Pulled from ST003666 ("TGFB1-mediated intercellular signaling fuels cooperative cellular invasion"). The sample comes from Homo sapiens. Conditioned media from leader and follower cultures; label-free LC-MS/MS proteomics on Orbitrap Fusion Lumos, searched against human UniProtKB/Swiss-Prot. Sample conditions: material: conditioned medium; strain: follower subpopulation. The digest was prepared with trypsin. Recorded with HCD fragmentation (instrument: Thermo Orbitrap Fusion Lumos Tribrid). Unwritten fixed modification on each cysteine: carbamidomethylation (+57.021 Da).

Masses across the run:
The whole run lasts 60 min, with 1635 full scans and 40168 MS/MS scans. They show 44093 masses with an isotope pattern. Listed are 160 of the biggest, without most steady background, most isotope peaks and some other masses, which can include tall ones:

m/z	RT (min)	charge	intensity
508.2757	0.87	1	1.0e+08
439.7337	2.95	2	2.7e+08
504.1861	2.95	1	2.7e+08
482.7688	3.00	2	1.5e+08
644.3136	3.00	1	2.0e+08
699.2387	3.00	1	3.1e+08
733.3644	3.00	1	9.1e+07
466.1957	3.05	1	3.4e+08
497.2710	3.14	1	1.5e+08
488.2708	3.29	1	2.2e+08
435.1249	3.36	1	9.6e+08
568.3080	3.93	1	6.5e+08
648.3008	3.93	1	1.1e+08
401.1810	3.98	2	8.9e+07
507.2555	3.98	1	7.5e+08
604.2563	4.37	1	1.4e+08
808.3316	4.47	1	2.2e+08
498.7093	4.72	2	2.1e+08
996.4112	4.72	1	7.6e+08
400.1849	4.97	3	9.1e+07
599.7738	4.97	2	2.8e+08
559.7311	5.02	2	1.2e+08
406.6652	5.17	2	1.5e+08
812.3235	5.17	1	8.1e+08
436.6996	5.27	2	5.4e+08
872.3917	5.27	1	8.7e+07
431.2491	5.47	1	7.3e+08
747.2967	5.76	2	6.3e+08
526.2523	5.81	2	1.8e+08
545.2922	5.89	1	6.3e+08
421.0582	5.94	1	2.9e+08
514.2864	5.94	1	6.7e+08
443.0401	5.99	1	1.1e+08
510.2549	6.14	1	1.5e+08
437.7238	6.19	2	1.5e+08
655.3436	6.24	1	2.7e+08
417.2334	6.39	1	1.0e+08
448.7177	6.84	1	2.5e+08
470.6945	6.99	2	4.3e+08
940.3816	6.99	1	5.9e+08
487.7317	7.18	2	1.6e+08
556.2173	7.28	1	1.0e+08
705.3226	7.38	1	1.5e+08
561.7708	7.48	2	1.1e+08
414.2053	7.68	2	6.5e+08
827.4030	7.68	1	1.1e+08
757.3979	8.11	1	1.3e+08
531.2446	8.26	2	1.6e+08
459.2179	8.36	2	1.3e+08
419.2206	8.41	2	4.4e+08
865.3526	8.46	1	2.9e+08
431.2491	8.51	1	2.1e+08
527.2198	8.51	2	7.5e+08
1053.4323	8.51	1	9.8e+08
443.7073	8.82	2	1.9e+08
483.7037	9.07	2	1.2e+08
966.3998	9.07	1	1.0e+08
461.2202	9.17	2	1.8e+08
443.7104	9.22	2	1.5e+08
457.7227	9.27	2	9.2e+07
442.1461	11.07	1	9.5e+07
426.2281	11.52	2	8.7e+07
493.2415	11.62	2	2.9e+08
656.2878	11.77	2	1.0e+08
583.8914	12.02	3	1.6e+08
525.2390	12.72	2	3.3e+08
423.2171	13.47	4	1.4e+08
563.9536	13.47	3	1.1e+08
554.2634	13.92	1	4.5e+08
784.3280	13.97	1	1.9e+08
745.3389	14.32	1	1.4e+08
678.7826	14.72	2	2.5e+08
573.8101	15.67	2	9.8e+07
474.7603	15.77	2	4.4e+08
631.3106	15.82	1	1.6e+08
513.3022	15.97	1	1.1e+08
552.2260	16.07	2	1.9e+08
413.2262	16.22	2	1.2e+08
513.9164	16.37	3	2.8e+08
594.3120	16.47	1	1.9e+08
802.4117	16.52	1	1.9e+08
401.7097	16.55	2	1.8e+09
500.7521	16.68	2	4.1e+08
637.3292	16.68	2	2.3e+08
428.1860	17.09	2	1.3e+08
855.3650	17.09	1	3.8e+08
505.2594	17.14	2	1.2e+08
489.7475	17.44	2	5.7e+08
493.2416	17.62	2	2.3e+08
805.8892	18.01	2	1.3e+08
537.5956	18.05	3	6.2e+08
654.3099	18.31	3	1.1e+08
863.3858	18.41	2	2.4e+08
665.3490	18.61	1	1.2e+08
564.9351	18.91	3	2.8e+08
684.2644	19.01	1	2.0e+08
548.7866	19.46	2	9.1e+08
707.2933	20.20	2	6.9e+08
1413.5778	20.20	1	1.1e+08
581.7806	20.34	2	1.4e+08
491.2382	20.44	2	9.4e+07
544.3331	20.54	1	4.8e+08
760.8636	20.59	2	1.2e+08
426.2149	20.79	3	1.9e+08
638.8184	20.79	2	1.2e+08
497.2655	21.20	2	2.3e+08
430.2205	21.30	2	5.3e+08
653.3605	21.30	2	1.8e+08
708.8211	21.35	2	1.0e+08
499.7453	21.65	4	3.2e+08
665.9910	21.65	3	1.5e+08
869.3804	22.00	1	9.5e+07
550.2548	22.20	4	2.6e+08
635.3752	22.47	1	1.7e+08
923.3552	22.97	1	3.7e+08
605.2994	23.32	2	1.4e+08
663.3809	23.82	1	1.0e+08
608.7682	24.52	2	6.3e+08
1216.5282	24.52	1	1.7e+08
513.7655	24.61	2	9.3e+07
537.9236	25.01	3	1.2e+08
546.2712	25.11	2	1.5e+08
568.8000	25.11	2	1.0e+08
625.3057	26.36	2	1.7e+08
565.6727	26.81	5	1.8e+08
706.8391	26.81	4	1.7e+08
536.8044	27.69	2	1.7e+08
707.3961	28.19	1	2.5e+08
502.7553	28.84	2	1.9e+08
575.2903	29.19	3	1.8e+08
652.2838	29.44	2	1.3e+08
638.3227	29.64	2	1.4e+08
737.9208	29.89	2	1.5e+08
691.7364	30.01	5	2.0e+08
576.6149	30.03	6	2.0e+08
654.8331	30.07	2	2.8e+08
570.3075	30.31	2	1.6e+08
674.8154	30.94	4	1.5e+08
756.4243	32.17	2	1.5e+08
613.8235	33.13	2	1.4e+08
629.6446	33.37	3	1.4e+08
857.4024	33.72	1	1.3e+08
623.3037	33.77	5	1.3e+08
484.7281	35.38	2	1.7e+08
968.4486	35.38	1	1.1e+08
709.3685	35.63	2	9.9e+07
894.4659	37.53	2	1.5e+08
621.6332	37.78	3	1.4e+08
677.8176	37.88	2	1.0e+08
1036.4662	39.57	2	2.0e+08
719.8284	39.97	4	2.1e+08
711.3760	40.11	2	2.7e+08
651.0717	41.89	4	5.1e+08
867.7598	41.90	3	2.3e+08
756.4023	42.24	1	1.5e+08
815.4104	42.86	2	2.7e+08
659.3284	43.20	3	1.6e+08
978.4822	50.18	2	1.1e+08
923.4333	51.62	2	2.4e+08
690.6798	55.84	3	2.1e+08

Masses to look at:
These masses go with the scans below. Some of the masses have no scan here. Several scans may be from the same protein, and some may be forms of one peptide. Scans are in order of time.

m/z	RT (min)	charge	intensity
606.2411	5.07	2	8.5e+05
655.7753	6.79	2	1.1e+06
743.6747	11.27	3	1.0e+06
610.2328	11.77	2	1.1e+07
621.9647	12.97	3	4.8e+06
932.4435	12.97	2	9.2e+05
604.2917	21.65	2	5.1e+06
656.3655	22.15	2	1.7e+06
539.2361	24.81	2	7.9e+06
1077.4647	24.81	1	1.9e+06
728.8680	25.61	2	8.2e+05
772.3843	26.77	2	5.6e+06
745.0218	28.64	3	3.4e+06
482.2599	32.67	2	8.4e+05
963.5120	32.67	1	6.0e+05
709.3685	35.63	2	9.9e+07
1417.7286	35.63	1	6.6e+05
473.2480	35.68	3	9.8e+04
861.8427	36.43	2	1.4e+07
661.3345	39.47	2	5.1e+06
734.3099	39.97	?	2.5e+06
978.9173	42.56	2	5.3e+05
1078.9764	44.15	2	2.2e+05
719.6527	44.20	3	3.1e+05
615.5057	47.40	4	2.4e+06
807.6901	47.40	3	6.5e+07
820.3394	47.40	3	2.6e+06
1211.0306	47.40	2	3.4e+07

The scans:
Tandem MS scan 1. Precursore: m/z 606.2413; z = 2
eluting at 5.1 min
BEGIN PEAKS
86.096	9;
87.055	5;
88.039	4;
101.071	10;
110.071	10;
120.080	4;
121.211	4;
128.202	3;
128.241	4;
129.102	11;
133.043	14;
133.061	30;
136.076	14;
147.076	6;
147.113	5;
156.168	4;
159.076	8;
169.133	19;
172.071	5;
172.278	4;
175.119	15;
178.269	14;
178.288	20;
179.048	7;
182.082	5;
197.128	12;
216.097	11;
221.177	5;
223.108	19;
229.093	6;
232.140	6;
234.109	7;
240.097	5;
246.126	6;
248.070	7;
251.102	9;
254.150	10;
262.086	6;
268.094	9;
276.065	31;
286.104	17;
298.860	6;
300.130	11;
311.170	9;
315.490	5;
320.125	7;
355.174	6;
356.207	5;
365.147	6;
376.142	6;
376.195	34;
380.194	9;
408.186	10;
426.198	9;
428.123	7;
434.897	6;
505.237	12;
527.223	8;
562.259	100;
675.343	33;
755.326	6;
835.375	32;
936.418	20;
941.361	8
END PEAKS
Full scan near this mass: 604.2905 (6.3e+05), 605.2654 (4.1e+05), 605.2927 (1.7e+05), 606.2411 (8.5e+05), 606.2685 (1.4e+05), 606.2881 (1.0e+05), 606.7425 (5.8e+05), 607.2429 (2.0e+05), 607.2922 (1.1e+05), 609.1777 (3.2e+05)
Interpreted peaks: {"175.119": "y1", "232.140": "y2", "376.195": "y4", "505.237": "y5", "562.259": "y6", "675.343": "y7", "835.375": "y8", "936.418": "y9", "276.065": "b2", "88.039": "a1", "248.070": "a2", "262.086": "int. CT", "86.096": "L/I immonium", "133.043": "C(cam) immonium"}
Likeliest peptide: DCTCLGEGSGR
Confidence in the match: 0.99
Source protein: Fibronectin (FN1, P02751)

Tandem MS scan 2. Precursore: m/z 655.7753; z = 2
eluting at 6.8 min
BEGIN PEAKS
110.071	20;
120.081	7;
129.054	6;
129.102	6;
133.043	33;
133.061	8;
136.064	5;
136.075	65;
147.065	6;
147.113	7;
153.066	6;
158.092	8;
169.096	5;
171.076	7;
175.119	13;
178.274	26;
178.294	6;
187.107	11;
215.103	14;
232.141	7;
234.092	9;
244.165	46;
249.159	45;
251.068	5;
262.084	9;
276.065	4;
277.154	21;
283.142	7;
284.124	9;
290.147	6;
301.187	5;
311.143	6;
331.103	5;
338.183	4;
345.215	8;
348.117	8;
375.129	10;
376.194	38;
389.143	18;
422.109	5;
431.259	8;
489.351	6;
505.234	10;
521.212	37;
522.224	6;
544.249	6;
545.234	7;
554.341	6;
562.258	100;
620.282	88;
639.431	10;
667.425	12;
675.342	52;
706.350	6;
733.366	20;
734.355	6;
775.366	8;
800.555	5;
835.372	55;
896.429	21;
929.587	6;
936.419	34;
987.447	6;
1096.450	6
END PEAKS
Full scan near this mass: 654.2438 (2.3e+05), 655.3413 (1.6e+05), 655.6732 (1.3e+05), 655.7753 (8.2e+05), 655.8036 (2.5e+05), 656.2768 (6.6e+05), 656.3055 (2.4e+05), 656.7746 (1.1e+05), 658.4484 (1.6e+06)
Relative to scan 1, this peptide measures about 99.07 Da heavier. Recurring here: scan 1's y1, y2, y4, y5, y6, y7, y8 and y9. Moved by the same mass: that scan's b2 to 375.129 (b3 here).
Interpreted peaks: {"175.119": "y1", "232.141": "y2", "376.194": "y4", "505.234": "y5", "562.258": "y6", "675.342": "y7", "835.372": "y8", "936.419": "y9", "1096.450": "y10", "215.103": "b2", "375.129": "b3", "158.092": "y1-NH3", "544.249": "y6-H2O", "545.234": "y6-NH3", "187.107": "a2", "133.043": "C(cam) immonium"}
Likeliest peptide: VDCTCLGEGSGR
Confidence in the match: 0.99
Source protein: Fibronectin (FN1, P02751)

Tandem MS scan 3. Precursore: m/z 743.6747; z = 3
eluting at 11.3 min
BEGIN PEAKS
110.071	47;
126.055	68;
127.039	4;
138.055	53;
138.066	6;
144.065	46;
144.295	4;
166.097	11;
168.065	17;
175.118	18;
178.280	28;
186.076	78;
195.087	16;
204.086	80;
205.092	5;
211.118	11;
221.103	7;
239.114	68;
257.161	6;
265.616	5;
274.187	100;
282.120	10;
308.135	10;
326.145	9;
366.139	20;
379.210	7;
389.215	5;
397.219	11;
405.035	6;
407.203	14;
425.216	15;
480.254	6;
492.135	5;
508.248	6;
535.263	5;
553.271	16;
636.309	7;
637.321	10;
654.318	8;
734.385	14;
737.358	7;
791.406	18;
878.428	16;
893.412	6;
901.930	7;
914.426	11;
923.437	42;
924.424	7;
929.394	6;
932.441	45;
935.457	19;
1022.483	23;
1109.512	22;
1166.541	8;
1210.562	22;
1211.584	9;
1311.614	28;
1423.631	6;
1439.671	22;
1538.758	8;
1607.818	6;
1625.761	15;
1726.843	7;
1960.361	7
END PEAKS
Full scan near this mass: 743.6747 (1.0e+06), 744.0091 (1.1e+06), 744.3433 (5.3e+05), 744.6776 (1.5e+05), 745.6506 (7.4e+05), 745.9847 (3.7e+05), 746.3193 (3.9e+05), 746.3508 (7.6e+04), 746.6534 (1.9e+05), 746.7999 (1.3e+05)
Interpreted peaks: {"175.118": "y1", "274.187": "y2", "389.215": "y3", "637.321": "y5", "734.385": "y6", "791.406": "y7", "878.428": "y8", "935.457": "y9", "1022.483": "y10", "1109.512": "y11", "1210.562": "y12", "1311.614": "y13", "1439.671": "y14", "1538.758": "y15", "1625.761": "y16", "1726.843": "y17", "239.114": "b2", "326.145": "b3", "425.216": "b4", "553.271": "b5", "654.318": "b6", "257.161": "y2-NH3", "221.103": "b2-H2O", "308.135": "b3-H2O", "407.203": "b4-H2O", "535.263": "b5-H2O", "636.309": "b6-H2O", "737.358": "b7-H2O", "211.118": "a2", "397.219": "a4", "138.055": "HexNAc fragment oxonium", "144.065": "HexNAc fragment oxonium", "168.065": "HexNAc-2H2O oxonium", "186.076": "HexNAc-H2O oxonium", "204.086": "HexNAc oxonium", "366.139": "HexHexNAc oxonium", "932.441": "Y0 2+", "110.071": "H immonium"}
Likeliest peptide: HTSVQTTSSGSGPFTDVR with O-linked sugar of composition HexNAc1Hex1 (+365.132 Da) (unlocalised)
Confidence in the match: 0.90
Source protein: Fibronectin (FN1, P02751)

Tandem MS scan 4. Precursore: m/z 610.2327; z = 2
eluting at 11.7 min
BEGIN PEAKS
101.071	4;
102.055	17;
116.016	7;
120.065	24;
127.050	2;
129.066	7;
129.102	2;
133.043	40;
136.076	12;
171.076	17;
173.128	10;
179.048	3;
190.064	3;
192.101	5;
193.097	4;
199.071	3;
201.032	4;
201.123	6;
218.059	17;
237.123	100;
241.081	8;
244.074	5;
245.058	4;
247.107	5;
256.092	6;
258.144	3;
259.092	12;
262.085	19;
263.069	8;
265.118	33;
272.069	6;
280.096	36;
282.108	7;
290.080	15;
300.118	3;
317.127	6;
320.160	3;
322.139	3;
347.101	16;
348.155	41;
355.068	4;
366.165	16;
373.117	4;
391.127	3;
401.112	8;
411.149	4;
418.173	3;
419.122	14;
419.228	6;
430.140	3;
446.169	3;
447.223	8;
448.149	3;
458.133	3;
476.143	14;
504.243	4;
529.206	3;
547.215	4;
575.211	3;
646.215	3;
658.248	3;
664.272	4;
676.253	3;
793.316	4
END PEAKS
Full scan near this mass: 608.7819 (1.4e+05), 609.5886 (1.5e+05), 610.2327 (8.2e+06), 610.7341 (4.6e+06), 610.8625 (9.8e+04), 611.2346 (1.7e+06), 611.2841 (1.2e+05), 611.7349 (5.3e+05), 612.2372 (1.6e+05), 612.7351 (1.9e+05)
Interpreted peaks: {"120.065": "y1", "280.096": "y2", "265.118": "b2", "366.165": "b3", "102.055": "y1-H2O", "262.085": "y2-H2O", "391.127": "y3-H2O", "247.107": "b2-H2O", "348.155": "b3-H2O", "447.223": "b4-H2O", "504.243": "b5-H2O", "664.272": "b6-H2O", "793.316": "b7-H2O", "237.123": "a2", "173.128": "int. TV-CO", "190.064": "int. GC-CO", "201.123": "int. TV", "218.059": "int. GC", "241.081": "int. EE-H2O", "258.144": "int. TVG", "259.092": "int. EE", "272.069": "int. CE-H2O", "290.080": "int. CE", "317.127": "int. VGC", "347.101": "int. GCE", "401.112": "int. CEE-H2O", "418.173": "int. TVGC", "419.122": "int. CEE", "446.169": "int. VGCE", "476.143": "int. GCEE", "133.043": "C(cam) immonium", "136.076": "Y immonium"}
Likeliest peptide: TYTVGCEECT
Confidence in the match: 0.65
Source protein: Metalloproteinase inhibitor 1 (TIMP1, P01033), if the peptide is right

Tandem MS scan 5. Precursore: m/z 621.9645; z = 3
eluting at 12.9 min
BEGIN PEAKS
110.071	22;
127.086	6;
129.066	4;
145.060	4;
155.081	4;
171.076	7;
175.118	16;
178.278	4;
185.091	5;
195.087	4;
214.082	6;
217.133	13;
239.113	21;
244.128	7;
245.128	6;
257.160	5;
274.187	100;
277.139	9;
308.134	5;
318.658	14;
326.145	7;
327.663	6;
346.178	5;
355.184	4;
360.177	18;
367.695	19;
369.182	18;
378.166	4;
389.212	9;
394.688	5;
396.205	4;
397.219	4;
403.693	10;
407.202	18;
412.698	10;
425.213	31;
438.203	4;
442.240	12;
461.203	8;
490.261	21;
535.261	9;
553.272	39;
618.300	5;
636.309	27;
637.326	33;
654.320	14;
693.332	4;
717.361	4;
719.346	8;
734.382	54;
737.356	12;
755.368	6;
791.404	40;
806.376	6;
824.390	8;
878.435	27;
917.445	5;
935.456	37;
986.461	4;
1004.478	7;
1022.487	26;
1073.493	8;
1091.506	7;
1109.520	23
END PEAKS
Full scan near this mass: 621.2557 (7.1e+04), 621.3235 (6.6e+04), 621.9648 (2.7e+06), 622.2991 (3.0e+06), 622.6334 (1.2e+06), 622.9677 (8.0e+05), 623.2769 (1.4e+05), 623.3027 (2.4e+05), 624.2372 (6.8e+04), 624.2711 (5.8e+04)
Interpreted peaks: {"175.118": "y1", "274.187": "y2", "389.212": "y3", "490.261": "y4", "637.326": "y5", "734.382": "y6", "367.695": "y6 2+", "791.404": "y7", "396.205": "y7 2+", "878.435": "y8", "935.456": "y9", "1022.487": "y10", "1109.520": "y11", "239.113": "b2", "326.145": "b3", "425.213": "b4", "553.272": "b5", "277.139": "b5 2+", "654.320": "b6", "327.663": "b6 2+", "755.368": "b7", "257.160": "y2-NH3", "717.361": "y6-NH3", "917.445": "y9-H2O", "1004.478": "y10-H2O", "1091.506": "y11-H2O", "308.134": "b3-H2O", "407.202": "b4-H2O", "535.261": "b5-H2O", "636.309": "b6-H2O", "318.658": "b6-H2O 2+", "737.356": "b7-H2O", "369.182": "b7-H2O 2+", "824.390": "b8-H2O", "412.698": "b8-H2O 2+", "397.219": "a4", "127.086": "int. GP-CO", "145.060": "int. SG", "155.081": "int. GP", "217.133": "int. PF-CO", "245.128": "int. PF", "346.178": "int. PFT", "461.203": "int. PFTD", "110.071": "H immonium"}
Likeliest peptide: HTSVQTTSSGSGPFTDVR
Confidence in the match: 0.99
Source protein: Fibronectin (FN1, P02751)

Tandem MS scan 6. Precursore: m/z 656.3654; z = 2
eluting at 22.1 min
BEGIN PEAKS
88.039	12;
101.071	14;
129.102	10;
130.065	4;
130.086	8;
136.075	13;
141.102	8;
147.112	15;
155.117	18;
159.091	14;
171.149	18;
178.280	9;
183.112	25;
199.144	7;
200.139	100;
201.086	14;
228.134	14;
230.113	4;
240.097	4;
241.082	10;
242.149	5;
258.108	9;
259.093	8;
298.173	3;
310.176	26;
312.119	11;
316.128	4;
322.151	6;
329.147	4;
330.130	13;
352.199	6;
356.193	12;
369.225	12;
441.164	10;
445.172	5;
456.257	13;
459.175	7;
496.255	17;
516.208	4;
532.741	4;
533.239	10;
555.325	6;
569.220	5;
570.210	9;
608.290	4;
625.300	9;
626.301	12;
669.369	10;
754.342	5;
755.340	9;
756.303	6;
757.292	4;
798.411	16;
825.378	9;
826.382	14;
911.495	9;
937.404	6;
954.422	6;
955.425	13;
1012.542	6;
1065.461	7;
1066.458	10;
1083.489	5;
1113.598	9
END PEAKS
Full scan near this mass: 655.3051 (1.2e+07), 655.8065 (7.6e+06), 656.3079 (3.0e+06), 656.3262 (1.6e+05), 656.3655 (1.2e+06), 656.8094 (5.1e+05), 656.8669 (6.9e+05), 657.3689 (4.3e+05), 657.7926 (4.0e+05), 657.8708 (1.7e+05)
Interpreted peaks: {"369.225": "y3", "456.257": "y4", "555.325": "y5", "669.369": "y6", "798.411": "y7", "911.495": "y8", "1012.542": "y9", "1113.598": "y10", "199.144": "b2", "352.199": "y3-NH3", "171.149": "a2"}
Likeliest peptide: VVTTLENVSPPR
Confidence in the match: 0.99
Source protein: Fibronectin (FN1, P02751)

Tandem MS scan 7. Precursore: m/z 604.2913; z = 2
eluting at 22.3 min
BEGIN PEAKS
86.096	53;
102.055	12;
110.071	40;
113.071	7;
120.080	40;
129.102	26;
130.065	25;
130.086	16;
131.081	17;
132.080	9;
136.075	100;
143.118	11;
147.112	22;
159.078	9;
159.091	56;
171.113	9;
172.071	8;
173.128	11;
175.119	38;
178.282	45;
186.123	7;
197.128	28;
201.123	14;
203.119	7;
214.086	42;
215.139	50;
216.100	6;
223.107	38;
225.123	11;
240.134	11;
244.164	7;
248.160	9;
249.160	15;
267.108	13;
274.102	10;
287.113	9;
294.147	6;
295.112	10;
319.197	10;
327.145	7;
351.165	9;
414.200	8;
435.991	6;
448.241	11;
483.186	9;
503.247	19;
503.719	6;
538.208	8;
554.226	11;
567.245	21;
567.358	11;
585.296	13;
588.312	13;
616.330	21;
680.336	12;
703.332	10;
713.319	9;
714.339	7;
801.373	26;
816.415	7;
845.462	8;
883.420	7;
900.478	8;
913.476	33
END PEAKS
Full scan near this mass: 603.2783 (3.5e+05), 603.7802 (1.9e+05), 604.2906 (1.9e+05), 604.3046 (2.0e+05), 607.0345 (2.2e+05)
Interpreted peaks: {"175.119": "y1", "588.312": "y5", "703.332": "y6", "816.415": "y7", "913.476": "y8", "295.112": "b2", "448.241": "y8-H2O 2+", "86.096": "L/I immonium", "120.080": "F immonium"}
Likeliest peptide: FM(ox)PLDVQADR
Confidence in the match: 0.80
Source protein: Fibronectin (FN1, P02751), if the peptide is right

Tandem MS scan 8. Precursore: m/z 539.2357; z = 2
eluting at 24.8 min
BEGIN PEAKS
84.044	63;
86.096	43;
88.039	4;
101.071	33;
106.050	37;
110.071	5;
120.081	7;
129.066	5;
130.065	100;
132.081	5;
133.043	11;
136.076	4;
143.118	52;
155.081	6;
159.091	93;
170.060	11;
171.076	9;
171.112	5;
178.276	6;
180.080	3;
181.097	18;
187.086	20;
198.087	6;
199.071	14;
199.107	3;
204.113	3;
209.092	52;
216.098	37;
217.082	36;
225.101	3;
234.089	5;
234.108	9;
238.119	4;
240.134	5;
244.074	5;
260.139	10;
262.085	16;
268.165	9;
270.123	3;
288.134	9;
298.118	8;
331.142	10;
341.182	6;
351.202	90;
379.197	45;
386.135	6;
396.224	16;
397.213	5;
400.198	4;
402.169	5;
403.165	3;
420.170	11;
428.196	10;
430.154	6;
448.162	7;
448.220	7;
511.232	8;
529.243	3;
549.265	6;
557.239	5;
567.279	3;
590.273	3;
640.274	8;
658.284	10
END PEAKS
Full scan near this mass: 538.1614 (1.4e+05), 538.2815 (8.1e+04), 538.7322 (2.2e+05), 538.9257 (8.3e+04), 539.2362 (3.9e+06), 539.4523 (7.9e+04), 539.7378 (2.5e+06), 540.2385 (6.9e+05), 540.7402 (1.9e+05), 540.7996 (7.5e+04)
Interpreted peaks: {"106.050": "y1", "234.108": "y2", "557.239": "b5", "658.284": "b6", "88.039": "y1-H2O", "216.098": "y2-H2O", "217.082": "y2-NH3", "403.165": "y3-NH3", "209.092": "b2-H2O", "379.197": "b4-H2O", "640.274": "b6-H2O", "199.107": "a2", "529.243": "a5", "268.165": "int. PGL", "331.142": "int. GLC", "428.196": "int. PGLC", "430.154": "int. CTW-H2O", "448.162": "int. CTW", "84.044": "E-H2O immonium", "86.096": "L/I immonium", "101.071": "Q immonium", "133.043": "C(cam) immonium", "159.091": "W immonium"}
Likeliest peptide: EPGLCTWQS
Confidence in the match: 0.99
Source protein: Metalloproteinase inhibitor 1 (TIMP1, P01033)

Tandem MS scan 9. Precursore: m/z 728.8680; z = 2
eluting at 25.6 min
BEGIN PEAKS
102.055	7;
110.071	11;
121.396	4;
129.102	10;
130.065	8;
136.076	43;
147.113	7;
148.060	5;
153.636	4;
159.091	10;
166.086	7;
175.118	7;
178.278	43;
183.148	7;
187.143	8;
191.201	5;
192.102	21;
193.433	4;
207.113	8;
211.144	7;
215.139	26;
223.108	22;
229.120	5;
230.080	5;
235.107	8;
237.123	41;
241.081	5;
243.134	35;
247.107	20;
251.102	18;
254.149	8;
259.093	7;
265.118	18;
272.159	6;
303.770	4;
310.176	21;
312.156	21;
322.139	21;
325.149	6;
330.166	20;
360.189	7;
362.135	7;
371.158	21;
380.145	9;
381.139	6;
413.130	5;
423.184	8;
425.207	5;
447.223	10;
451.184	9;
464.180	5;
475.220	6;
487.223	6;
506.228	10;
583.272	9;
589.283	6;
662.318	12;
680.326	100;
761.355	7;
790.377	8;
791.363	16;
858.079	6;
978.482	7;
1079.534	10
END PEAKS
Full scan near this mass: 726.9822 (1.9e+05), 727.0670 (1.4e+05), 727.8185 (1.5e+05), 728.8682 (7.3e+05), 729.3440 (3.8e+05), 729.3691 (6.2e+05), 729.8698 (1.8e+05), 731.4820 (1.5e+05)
Interpreted peaks: {"147.113": "y1", "310.176": "y2", "425.207": "y3", "583.272": "y5", "680.326": "y6", "978.482": "y9", "1079.534": "y10", "265.118": "b2", "129.102": "y1-H2O", "662.318": "y6-H2O", "790.377": "y7-H2O", "791.363": "y7-NH3", "247.107": "b2-H2O", "360.189": "b3-H2O", "237.123": "a2", "254.149": "int. ITG-H2O", "272.159": "int. ITG", "362.135": "int. TDY-H2O", "371.158": "int. PGTD", "380.145": "int. TDY", "136.076": "Y immonium"}
Likeliest peptide: YTITGLQPGTDYK
Confidence in the match: 0.99
Source protein: Fibronectin (FN1, P02751)

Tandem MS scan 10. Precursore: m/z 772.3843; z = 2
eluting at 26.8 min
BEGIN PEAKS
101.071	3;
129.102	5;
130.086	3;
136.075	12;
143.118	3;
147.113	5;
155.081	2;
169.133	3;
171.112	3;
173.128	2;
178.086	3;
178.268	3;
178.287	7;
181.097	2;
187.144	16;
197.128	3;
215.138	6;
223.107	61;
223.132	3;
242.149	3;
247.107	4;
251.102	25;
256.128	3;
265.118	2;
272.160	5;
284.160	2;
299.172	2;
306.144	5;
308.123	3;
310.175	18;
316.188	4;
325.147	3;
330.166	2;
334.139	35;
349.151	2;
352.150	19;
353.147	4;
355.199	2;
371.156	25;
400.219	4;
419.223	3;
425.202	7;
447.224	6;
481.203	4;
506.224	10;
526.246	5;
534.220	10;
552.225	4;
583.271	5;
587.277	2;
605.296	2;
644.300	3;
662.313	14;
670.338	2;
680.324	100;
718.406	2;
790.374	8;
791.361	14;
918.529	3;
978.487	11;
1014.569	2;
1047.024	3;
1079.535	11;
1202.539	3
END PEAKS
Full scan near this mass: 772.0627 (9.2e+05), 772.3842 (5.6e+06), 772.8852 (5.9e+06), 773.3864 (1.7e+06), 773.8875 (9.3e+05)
Compared with scan 9, this peptide measures about 87.03 Da heavier. Shared peaks include scan 9's y1, y2, y3, y5, y6, y9 and y10. Shifted by that mass: scan 9's b2 to 352.150 (b3 here).
Interpreted peaks: {"147.113": "y1", "310.175": "y2", "425.202": "y3", "526.246": "y4", "583.271": "y5", "680.324": "y6", "978.487": "y9", "1079.535": "y10", "251.102": "b2", "352.150": "b3", "129.102": "y1-H2O", "130.086": "y1-NH3", "662.313": "y6-H2O", "790.374": "y7-H2O", "791.361": "y7-NH3", "334.139": "b3-H2O", "447.224": "b4-H2O", "605.296": "b6-H2O", "223.107": "a2", "143.118": "int. GL-CO", "155.081": "int. PG", "171.112": "int. GL", "187.144": "int. TI-CO", "197.128": "int. TI-H2O", "215.138": "int. TI", "242.149": "int. LQ", "247.107": "int. YT-H2O", "256.128": "int. PGT", "265.118": "int. YT", "272.160": "int. ITG", "299.172": "int. GLQ", "316.188": "int. TIT", "371.156": "int. PGTD", "400.219": "int. TGLQ", "534.220": "int. PGTDY", "101.071": "Q immonium", "136.075": "Y immonium"}
Likeliest peptide: SYTITGLQPGTDYK
Confidence in the match: 0.99
Source protein: Fibronectin (FN1, P02751)

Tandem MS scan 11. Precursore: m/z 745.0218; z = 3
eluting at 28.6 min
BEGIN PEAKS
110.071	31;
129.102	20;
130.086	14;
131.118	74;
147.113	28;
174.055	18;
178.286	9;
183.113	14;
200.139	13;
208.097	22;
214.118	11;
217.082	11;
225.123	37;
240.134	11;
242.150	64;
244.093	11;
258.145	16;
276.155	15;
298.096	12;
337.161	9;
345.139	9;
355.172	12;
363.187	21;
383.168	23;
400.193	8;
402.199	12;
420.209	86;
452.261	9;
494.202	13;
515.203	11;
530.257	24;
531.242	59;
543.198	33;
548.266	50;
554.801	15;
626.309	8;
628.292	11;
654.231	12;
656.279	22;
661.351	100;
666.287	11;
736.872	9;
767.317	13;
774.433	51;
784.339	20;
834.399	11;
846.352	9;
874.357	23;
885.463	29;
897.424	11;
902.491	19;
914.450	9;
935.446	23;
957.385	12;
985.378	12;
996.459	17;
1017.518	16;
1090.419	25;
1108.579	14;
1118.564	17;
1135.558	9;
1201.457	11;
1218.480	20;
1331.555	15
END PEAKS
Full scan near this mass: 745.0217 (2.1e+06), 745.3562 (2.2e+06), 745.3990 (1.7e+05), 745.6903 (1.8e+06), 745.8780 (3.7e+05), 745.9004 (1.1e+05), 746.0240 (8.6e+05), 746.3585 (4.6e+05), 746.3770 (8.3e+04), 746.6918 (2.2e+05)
Interpreted peaks: {"147.113": "y1", "276.155": "y2", "363.187": "y3", "420.209": "y4", "548.266": "y5", "661.351": "y6", "774.433": "y7", "902.491": "y8", "1017.518": "y9", "1118.564": "y10", "996.459": "y17 2+", "242.150": "b2", "784.339": "b7", "897.424": "b8", "1331.555": "b11", "666.287": "b11 2+", "129.102": "y1-H2O", "130.086": "y1-NH3", "258.145": "y2-H2O", "402.199": "y4-H2O", "530.257": "y5-H2O", "531.242": "y5-NH3", "885.463": "y8-NH3", "225.123": "b2-NH3", "767.317": "b7-NH3", "834.399": "b14-H2O 2+", "217.082": "int. TD", "244.093": "int. DQ", "298.096": "int. HC", "345.139": "int. TDQ", "383.168": "int. SGTH", "110.071": "H immonium"}
Likeliest peptide: LQSGTHCLW(diox)TDQLLQGSEK
Confidence in the match: 0.90
Source protein: Metalloproteinase inhibitor 1 (TIMP1, P01033)

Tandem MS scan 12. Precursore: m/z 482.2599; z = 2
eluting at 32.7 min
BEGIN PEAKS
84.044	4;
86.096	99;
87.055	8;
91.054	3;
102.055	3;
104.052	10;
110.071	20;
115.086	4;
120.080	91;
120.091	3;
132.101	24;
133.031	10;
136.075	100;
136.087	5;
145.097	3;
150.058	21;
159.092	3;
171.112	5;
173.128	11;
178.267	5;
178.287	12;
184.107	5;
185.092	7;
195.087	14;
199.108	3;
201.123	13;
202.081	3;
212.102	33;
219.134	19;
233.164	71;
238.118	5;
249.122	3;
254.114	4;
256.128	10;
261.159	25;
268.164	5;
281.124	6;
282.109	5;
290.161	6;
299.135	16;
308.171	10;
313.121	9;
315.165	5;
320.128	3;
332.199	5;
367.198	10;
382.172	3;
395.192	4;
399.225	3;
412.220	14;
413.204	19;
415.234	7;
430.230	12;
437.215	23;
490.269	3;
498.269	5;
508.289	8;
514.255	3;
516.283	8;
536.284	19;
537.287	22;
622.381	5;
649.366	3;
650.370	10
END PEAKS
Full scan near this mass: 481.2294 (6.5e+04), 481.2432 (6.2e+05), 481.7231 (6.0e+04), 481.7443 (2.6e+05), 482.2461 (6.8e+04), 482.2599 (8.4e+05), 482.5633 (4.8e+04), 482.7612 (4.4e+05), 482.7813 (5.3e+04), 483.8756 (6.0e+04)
Interpreted peaks: {"132.101": "y1", "219.134": "y2", "430.230": "y4", "261.159": "b2", "332.199": "b3", "201.123": "y2-H2O", "315.165": "y3-H2O", "412.220": "y4-H2O", "413.204": "y4-NH3", "514.255": "y5-NH3", "415.234": "b4-H2O", "516.283": "b5-H2O", "233.164": "a2", "171.112": "int. TP-CO", "184.107": "int. PN-CO", "199.108": "int. TP", "202.081": "int. NS", "212.102": "int. PN", "281.124": "int. PNS-H2O", "299.135": "int. PNS", "86.096": "L/I immonium", "87.055": "N immonium", "120.080": "F immonium"}
Likeliest peptide: FLATTPNSL
Confidence in the match: 0.98
Source protein: Fibronectin (FN1, P02751)

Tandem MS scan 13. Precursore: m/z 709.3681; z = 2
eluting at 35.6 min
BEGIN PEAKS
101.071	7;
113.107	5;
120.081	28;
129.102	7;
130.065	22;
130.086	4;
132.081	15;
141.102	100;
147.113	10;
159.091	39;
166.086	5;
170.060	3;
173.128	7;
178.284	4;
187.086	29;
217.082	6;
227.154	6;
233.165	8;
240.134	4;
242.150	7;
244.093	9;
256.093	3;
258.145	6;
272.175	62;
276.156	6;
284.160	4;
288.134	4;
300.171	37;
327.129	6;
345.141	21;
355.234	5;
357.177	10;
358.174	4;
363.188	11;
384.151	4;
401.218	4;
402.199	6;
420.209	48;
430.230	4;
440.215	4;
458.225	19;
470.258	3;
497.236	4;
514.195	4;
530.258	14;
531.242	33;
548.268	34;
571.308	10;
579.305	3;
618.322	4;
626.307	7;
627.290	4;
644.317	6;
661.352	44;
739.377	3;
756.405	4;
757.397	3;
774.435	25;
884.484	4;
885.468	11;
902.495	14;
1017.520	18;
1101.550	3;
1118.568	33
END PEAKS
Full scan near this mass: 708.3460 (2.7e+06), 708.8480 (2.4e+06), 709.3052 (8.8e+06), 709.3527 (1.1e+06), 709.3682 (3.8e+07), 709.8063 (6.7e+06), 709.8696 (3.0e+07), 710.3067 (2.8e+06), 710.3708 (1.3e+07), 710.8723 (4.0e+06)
Against scan 11, this peptide measures about 815.32 Da lighter. Recurring here: that scan's y3, y4, y5, y6, y7, y8, y9 and y10.
Interpreted peaks: {"147.113": "y1", "276.156": "y2", "363.188": "y3", "420.209": "y4", "548.268": "y5", "661.352": "y6", "774.435": "y7", "902.495": "y8", "1017.520": "y9", "1118.568": "y10", "300.171": "b2", "401.218": "b3", "129.102": "y1-H2O", "130.086": "y1-NH3", "258.145": "y2-H2O", "402.199": "y4-H2O", "530.258": "y5-H2O", "531.242": "y5-NH3", "884.484": "y8-H2O", "885.468": "y8-NH3", "1101.550": "y10-NH3", "739.377": "b6-H2O", "272.175": "a2", "217.082": "int. TD", "242.150": "int. QL", "244.093": "int. DQ", "288.134": "int. WT", "327.129": "int. TDQ-H2O", "345.141": "int. TDQ", "355.234": "int. QLL", "357.177": "int. DQL", "458.225": "int. TDQL", "470.258": "int. DQLL", "101.071": "Q immonium", "159.091": "W immonium"}
Likeliest peptide: LWTDQLLQGSEK
Confidence in the match: 0.99
Source protein: Metalloproteinase inhibitor 1 (TIMP1, P01033)

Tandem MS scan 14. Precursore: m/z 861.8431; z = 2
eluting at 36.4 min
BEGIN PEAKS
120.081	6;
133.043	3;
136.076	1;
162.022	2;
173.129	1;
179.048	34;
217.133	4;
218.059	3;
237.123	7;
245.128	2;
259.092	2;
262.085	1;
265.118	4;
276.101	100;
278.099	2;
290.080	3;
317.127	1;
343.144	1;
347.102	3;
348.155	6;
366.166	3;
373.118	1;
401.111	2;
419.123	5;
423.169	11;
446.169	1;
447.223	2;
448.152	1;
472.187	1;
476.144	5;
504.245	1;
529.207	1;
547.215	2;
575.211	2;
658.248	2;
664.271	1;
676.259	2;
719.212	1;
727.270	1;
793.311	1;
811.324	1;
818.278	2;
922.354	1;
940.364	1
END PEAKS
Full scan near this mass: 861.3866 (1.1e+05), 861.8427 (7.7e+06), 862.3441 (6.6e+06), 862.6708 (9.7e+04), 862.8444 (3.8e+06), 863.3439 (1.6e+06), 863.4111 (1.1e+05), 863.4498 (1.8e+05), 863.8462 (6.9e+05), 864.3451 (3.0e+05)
Interpreted peaks: {"179.048": "y1", "276.101": "y2", "423.169": "y3", "265.118": "b2", "366.166": "b3", "811.324": "b7", "940.364": "b8", "348.155": "b3-H2O", "447.223": "b4-H2O", "504.245": "b5-H2O", "664.271": "b6-H2O", "793.311": "b7-H2O", "922.354": "b8-H2O", "237.123": "a2", "217.133": "int. FP-CO", "218.059": "int. GC", "245.128": "int. FP", "259.092": "int. EE", "262.085": "int. CT", "290.080": "int. CE", "317.127": "int. VGC", "347.102": "int. GCE", "401.111": "int. CEE-H2O", "419.123": "int. CEE", "446.169": "int. VGCE", "476.144": "int. GCEE", "120.081": "F immonium", "133.043": "C(cam) immonium", "136.076": "Y immonium"}
Likeliest peptide: TYTVGCEECTVFPC
Confidence in the match: 0.99
Source protein: Metalloproteinase inhibitor 1 (TIMP1, P01033)

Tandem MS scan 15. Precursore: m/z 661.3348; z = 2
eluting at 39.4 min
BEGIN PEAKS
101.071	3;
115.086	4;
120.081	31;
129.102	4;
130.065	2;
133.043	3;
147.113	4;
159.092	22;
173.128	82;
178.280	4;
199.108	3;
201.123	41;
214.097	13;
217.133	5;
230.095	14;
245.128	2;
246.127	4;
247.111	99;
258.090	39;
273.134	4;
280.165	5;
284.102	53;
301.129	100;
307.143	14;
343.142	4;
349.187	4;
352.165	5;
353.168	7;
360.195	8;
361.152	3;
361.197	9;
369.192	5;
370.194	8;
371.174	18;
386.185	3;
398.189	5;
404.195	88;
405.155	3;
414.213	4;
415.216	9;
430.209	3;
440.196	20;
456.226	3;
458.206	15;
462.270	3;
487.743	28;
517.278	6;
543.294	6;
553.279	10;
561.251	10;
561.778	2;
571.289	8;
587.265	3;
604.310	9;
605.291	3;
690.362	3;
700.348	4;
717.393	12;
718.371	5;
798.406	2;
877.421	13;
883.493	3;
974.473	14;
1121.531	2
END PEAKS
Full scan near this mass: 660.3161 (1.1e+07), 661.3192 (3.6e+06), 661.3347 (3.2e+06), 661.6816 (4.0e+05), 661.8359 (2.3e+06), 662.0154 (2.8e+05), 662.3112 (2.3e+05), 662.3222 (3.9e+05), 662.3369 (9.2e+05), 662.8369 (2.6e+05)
Interpreted peaks: {"147.113": "y1", "307.143": "y2", "404.195": "y3", "517.278": "y4", "604.310": "y5", "717.393": "y6", "877.421": "y7", "974.473": "y8", "487.743": "y8 2+", "201.123": "b2", "129.102": "y1-H2O", "386.185": "y3-H2O", "430.209": "y7-H2O 2+", "587.265": "b5-H2O", "700.348": "b6-H2O", "173.128": "a2", "343.142": "int. CLS-H2O", "361.152": "int. CLS", "371.174": "int. PCL", "405.155": "int. FPC", "458.206": "int. PCLS", "571.289": "int. PCLSI", "120.081": "F immonium", "133.043": "C(cam) immonium"}
Likeliest peptide: TVFPCLSIPCK
Confidence in the match: 0.99
Source protein: Metalloproteinase inhibitor 1 (TIMP1, P01033)

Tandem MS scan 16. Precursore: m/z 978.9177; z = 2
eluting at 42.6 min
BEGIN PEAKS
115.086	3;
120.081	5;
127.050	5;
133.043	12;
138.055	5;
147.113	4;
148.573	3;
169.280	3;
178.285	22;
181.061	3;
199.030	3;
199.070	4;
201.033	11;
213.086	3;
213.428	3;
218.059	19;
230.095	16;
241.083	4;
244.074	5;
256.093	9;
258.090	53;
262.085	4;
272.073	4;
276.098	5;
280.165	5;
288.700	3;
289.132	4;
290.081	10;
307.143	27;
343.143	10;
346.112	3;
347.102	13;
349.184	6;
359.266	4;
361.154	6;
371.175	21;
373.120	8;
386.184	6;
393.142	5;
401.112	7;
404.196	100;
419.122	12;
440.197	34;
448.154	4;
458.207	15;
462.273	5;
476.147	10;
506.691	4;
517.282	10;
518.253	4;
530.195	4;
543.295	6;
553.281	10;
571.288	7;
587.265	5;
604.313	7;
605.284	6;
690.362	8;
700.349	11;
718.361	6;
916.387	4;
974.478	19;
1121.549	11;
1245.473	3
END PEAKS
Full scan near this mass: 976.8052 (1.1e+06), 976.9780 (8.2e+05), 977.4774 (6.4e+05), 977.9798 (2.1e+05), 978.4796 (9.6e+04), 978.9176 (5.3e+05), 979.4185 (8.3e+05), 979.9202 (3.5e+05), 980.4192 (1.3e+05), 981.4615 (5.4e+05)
Compared with scan 15, this peptide measures about 635.17 Da heavier. The peaks in common include that scan's y1, y2, y3, y4, y5 and y8.
Interpreted peaks: {"147.113": "y1", "307.143": "y2", "404.196": "y3", "517.282": "y4", "604.313": "y5", "974.478": "y8", "1121.549": "y9", "218.059": "b2", "347.102": "b3", "476.147": "b4", "289.132": "y2-H2O", "386.184": "y3-H2O", "343.143": "int. CTV-H2O", "361.154": "int. CTV", "371.175": "int. PCL", "401.112": "int. CEE-H2O", "419.122": "int. CEE", "458.207": "int. PCLS", "571.288": "int. PCLSI", "120.081": "F immonium", "133.043": "C(cam) immonium"}
Likeliest peptide: GCEECTVFPCLSIPCK
Confidence in the match: 0.99
Source protein: Metalloproteinase inhibitor 1 (TIMP1, P01033)

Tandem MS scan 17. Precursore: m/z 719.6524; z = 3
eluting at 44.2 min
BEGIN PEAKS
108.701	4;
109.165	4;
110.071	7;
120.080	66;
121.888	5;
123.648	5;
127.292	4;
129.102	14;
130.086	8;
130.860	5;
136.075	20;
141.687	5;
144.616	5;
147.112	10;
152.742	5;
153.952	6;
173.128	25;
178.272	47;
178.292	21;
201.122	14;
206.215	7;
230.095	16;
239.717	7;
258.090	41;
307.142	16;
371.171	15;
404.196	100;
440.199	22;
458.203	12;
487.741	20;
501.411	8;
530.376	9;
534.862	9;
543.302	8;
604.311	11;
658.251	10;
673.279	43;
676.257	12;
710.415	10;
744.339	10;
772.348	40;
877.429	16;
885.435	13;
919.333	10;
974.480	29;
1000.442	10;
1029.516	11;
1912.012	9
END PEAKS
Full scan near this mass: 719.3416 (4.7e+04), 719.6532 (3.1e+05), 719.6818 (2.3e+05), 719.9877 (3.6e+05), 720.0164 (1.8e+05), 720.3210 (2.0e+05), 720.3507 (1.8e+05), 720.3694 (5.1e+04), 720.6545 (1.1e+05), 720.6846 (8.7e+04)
Compared with scan 16, this peptide measures about 200.11 Da heavier. Shared peaks include scan 16's y1, y2, y3, y5 and y8. Shifted by that mass: that scan's b4 to 676.257 (b6 here).
Interpreted peaks: {"147.112": "y1", "307.142": "y2", "404.196": "y3", "604.311": "y5", "877.429": "y7", "974.480": "y8", "487.741": "y8 2+", "201.122": "b2", "676.257": "b6", "129.102": "y1-H2O", "130.086": "y1-NH3", "658.251": "b6-H2O", "919.333": "b8-H2O", "173.128": "a2", "230.095": "int. PC-CO", "258.090": "int. PC", "371.171": "int. PCL", "458.203": "int. PCLS", "120.080": "F immonium"}
Likeliest peptide: TVGCEECTVFPCLSIPCK
Confidence in the match: 0.90
Source protein: Metalloproteinase inhibitor 1 (TIMP1, P01033)

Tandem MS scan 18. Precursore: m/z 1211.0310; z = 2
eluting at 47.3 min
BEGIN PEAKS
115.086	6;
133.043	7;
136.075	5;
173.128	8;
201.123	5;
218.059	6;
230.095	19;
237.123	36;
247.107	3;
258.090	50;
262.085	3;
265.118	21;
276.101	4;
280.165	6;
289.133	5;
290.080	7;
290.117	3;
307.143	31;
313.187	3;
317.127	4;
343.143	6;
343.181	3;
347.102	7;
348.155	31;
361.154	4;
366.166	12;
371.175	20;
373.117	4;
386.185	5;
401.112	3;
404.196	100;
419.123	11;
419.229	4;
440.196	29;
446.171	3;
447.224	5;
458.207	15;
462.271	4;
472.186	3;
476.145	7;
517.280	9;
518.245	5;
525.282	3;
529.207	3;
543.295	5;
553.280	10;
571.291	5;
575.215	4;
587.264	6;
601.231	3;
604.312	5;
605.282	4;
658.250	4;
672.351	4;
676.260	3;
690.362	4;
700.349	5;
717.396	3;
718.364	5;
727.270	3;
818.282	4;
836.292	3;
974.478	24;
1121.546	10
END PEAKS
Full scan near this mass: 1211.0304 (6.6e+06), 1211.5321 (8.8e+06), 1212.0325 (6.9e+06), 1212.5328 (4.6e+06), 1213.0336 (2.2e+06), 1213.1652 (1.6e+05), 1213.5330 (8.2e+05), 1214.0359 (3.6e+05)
Compared with scan 17, the neutral mass is about 264.11 Da heavier. Recurring here: scan 17's y2, y3, y5 and y8.
Interpreted peaks: {"307.143": "y2", "404.196": "y3", "517.280": "y4", "604.312": "y5", "717.396": "y6", "974.478": "y8", "1121.546": "y9", "265.118": "b2", "366.166": "b3", "289.133": "y2-H2O", "290.117": "y2-NH3", "386.185": "y3-H2O", "247.107": "b2-H2O", "348.155": "b3-H2O", "447.224": "b4-H2O", "237.123": "a2", "173.128": "int. TV-CO", "201.123": "int. TV", "218.059": "int. GC", "230.095": "int. PC-CO", "258.090": "int. PC", "262.085": "int. CT", "290.080": "int. CE", "317.127": "int. VGC", "343.143": "int. CTV-H2O", "347.102": "int. GCE", "361.154": "int. CTV", "371.175": "int. PCL", "401.112": "int. CEE-H2O", "419.123": "int. CEE", "446.171": "int. VGCE", "458.207": "int. PCLS", "476.145": "int. GCEE", "518.245": "int. FPCL", "571.291": "int. PCLSI", "133.043": "C(cam) immonium", "136.075": "Y immonium"}
Likeliest peptide: TYTVGCEECTVFPCLSIPCK
Confidence in the match: 0.90
Source protein: Metalloproteinase inhibitor 1 (TIMP1, P01033)

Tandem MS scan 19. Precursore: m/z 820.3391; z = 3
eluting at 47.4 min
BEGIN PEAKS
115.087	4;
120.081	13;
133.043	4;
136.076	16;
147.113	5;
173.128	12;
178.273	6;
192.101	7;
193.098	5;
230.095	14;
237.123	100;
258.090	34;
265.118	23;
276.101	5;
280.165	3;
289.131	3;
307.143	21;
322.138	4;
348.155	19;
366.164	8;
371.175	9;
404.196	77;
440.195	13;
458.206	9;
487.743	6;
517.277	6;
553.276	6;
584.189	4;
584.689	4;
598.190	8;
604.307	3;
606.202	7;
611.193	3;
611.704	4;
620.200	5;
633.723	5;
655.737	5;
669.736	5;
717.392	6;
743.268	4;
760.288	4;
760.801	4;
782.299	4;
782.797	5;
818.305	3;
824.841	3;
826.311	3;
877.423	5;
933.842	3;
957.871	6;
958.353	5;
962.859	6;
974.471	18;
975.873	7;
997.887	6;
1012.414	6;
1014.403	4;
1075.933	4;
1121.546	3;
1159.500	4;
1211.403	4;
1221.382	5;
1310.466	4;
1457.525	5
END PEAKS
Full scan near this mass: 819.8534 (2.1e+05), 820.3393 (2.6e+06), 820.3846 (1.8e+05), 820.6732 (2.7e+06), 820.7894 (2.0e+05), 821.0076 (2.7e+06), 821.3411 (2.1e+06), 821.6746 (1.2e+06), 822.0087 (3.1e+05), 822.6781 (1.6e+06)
Compared with scan 18, the neutral mass is about 37.95 Da heavier. Shared peaks include scan 18's b3, y2, y3, y4, y5, y6, y8 and y9.
Interpreted peaks: {"147.113": "y1", "307.143": "y2", "404.196": "y3", "517.277": "y4", "604.307": "y5", "717.392": "y6", "877.423": "y7", "974.471": "y8", "487.743": "y8 2+", "1121.546": "y9", "824.841": "y13 2+", "997.887": "y16 2+", "265.118": "b2", "366.164": "b3", "289.131": "y2-H2O", "348.155": "b3-H2O", "1221.382": "b10-H2O", "237.123": "a2", "230.095": "int. PC-CO", "258.090": "int. PC", "371.175": "int. PCL", "458.206": "int. PCLS", "120.081": "F immonium", "133.043": "C(cam) immonium", "136.076": "Y immonium"}
Likeliest peptide: TYTVGCEECTVFPCLSIPCK + a calcium ion in place of two protons (+37.947 Da) (site open)
Confidence in the match: 0.90
Source protein: Metalloproteinase inhibitor 1 (TIMP1, P01033)

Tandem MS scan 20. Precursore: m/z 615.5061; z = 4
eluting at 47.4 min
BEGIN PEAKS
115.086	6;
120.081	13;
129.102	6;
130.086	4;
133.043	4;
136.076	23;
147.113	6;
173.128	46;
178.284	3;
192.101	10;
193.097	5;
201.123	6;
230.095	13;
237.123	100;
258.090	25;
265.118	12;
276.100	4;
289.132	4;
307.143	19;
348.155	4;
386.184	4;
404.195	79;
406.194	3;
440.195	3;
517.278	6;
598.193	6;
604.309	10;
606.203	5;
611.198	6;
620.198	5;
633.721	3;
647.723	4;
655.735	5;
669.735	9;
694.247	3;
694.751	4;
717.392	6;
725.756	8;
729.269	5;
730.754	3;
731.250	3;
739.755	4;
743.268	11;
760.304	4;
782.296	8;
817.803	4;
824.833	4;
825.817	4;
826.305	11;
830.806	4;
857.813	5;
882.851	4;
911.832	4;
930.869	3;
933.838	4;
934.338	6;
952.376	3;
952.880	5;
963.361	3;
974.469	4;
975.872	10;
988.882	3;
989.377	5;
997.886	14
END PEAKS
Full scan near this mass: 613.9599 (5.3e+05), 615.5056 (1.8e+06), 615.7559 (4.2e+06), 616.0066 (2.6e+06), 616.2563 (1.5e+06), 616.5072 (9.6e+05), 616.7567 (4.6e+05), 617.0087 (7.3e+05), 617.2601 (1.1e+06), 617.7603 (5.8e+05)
The same neutral mass as scan 19, at another charge and at about the same time. Recurring here: that scan's y2, y3, y4, y5, y6, y8, y13 2+ and y16 2+.
Interpreted peaks: {"147.113": "y1", "307.143": "y2", "404.195": "y3", "517.278": "y4", "604.309": "y5", "717.392": "y6", "974.469": "y8", "824.833": "y13 2+", "997.886": "y16 2+", "265.118": "b2", "129.102": "y1-H2O", "130.086": "y1-NH3", "289.132": "y2-H2O", "386.184": "y3-H2O", "988.882": "y16-H2O 2+", "989.377": "y16-NH3 2+", "348.155": "b3-H2O", "237.123": "a2", "173.128": "int. TV-CO", "201.123": "int. TV", "230.095": "int. PC-CO", "258.090": "int. PC", "120.081": "F immonium", "133.043": "C(cam) immonium", "136.076": "Y immonium"}
Likeliest peptide: TYTVGCEECTVFPCLSIPCK plus a calcium ion in place of two protons (+37.947 Da), site not determined
Confidence in the match: 0.90
Source protein: Metalloproteinase inhibitor 1 (TIMP1, P01033)

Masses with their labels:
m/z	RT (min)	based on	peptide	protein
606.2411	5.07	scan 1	DCTCLGEGSGR	FN1
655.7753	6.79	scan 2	VDCTCLGEGSGR	FN1
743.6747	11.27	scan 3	HTSVQTTSSGSGPFTDVR with O-linked sugar of composition HexNAc1Hex1 (+365.132 Da) (unlocalised)	FN1
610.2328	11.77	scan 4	TYTVGCEECT (uncertain)	TIMP1, if the peptide is right
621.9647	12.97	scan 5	HTSVQTTSSGSGPFTDVR	FN1
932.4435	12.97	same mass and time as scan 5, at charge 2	HTSVQTTSSGSGPFTDVR	FN1
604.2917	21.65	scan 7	FM(ox)PLDVQADR (uncertain)	FN1, if the peptide is right
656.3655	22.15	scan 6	VVTTLENVSPPR	FN1
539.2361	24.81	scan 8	EPGLCTWQS	TIMP1
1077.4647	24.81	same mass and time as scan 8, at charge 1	EPGLCTWQS	TIMP1
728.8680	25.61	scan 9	YTITGLQPGTDYK	FN1
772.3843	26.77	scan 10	SYTITGLQPGTDYK	FN1
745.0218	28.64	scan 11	LQSGTHCLW(diox)TDQLLQGSEK	TIMP1
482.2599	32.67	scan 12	FLATTPNSL	FN1
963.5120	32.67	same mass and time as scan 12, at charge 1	FLATTPNSL	FN1
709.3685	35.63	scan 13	LWTDQLLQGSEK	TIMP1
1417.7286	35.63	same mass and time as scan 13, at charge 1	LWTDQLLQGSEK	TIMP1
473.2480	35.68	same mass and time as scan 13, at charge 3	LWTDQLLQGSEK	TIMP1
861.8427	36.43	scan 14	TYTVGCEECTVFPC	TIMP1
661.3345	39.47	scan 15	TVFPCLSIPCK	TIMP1
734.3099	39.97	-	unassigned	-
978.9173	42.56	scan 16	GCEECTVFPCLSIPCK	TIMP1
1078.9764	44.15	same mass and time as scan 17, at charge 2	TVGCEECTVFPCLSIPCK	TIMP1
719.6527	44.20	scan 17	TVGCEECTVFPCLSIPCK	TIMP1
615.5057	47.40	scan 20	TYTVGCEECTVFPCLSIPCK and a calcium ion in place of two protons (+37.947 Da), position not fixed by the fragments	TIMP1
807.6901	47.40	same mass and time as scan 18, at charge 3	TYTVGCEECTVFPCLSIPCK	TIMP1
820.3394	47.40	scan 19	TYTVGCEECTVFPCLSIPCK with a calcium ion in place of two protons (+37.947 Da); the site is not settled	TIMP1
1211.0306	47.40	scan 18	TYTVGCEECTVFPCLSIPCK	TIMP1

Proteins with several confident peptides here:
- Scans 1, 2, 3, 5, 6, 9, 10 and 12: 7 peptides of Fibronectin (FN1, P02751). These scans cover residues 211-222, 273-290, 1898-1909, 1958-1971 and 2002-2010 of its 2477 residues. Scan 7 may belong here too.
- Scans 8, 11, 13, 14, 15, 16, 17, 18, 19 and 20: 8 peptides of Metalloproteinase inhibitor 1 (TIMP1, P01033). These scans cover residues 142-180 and 193-201 of its 207 residues. Scan 4 may belong here too.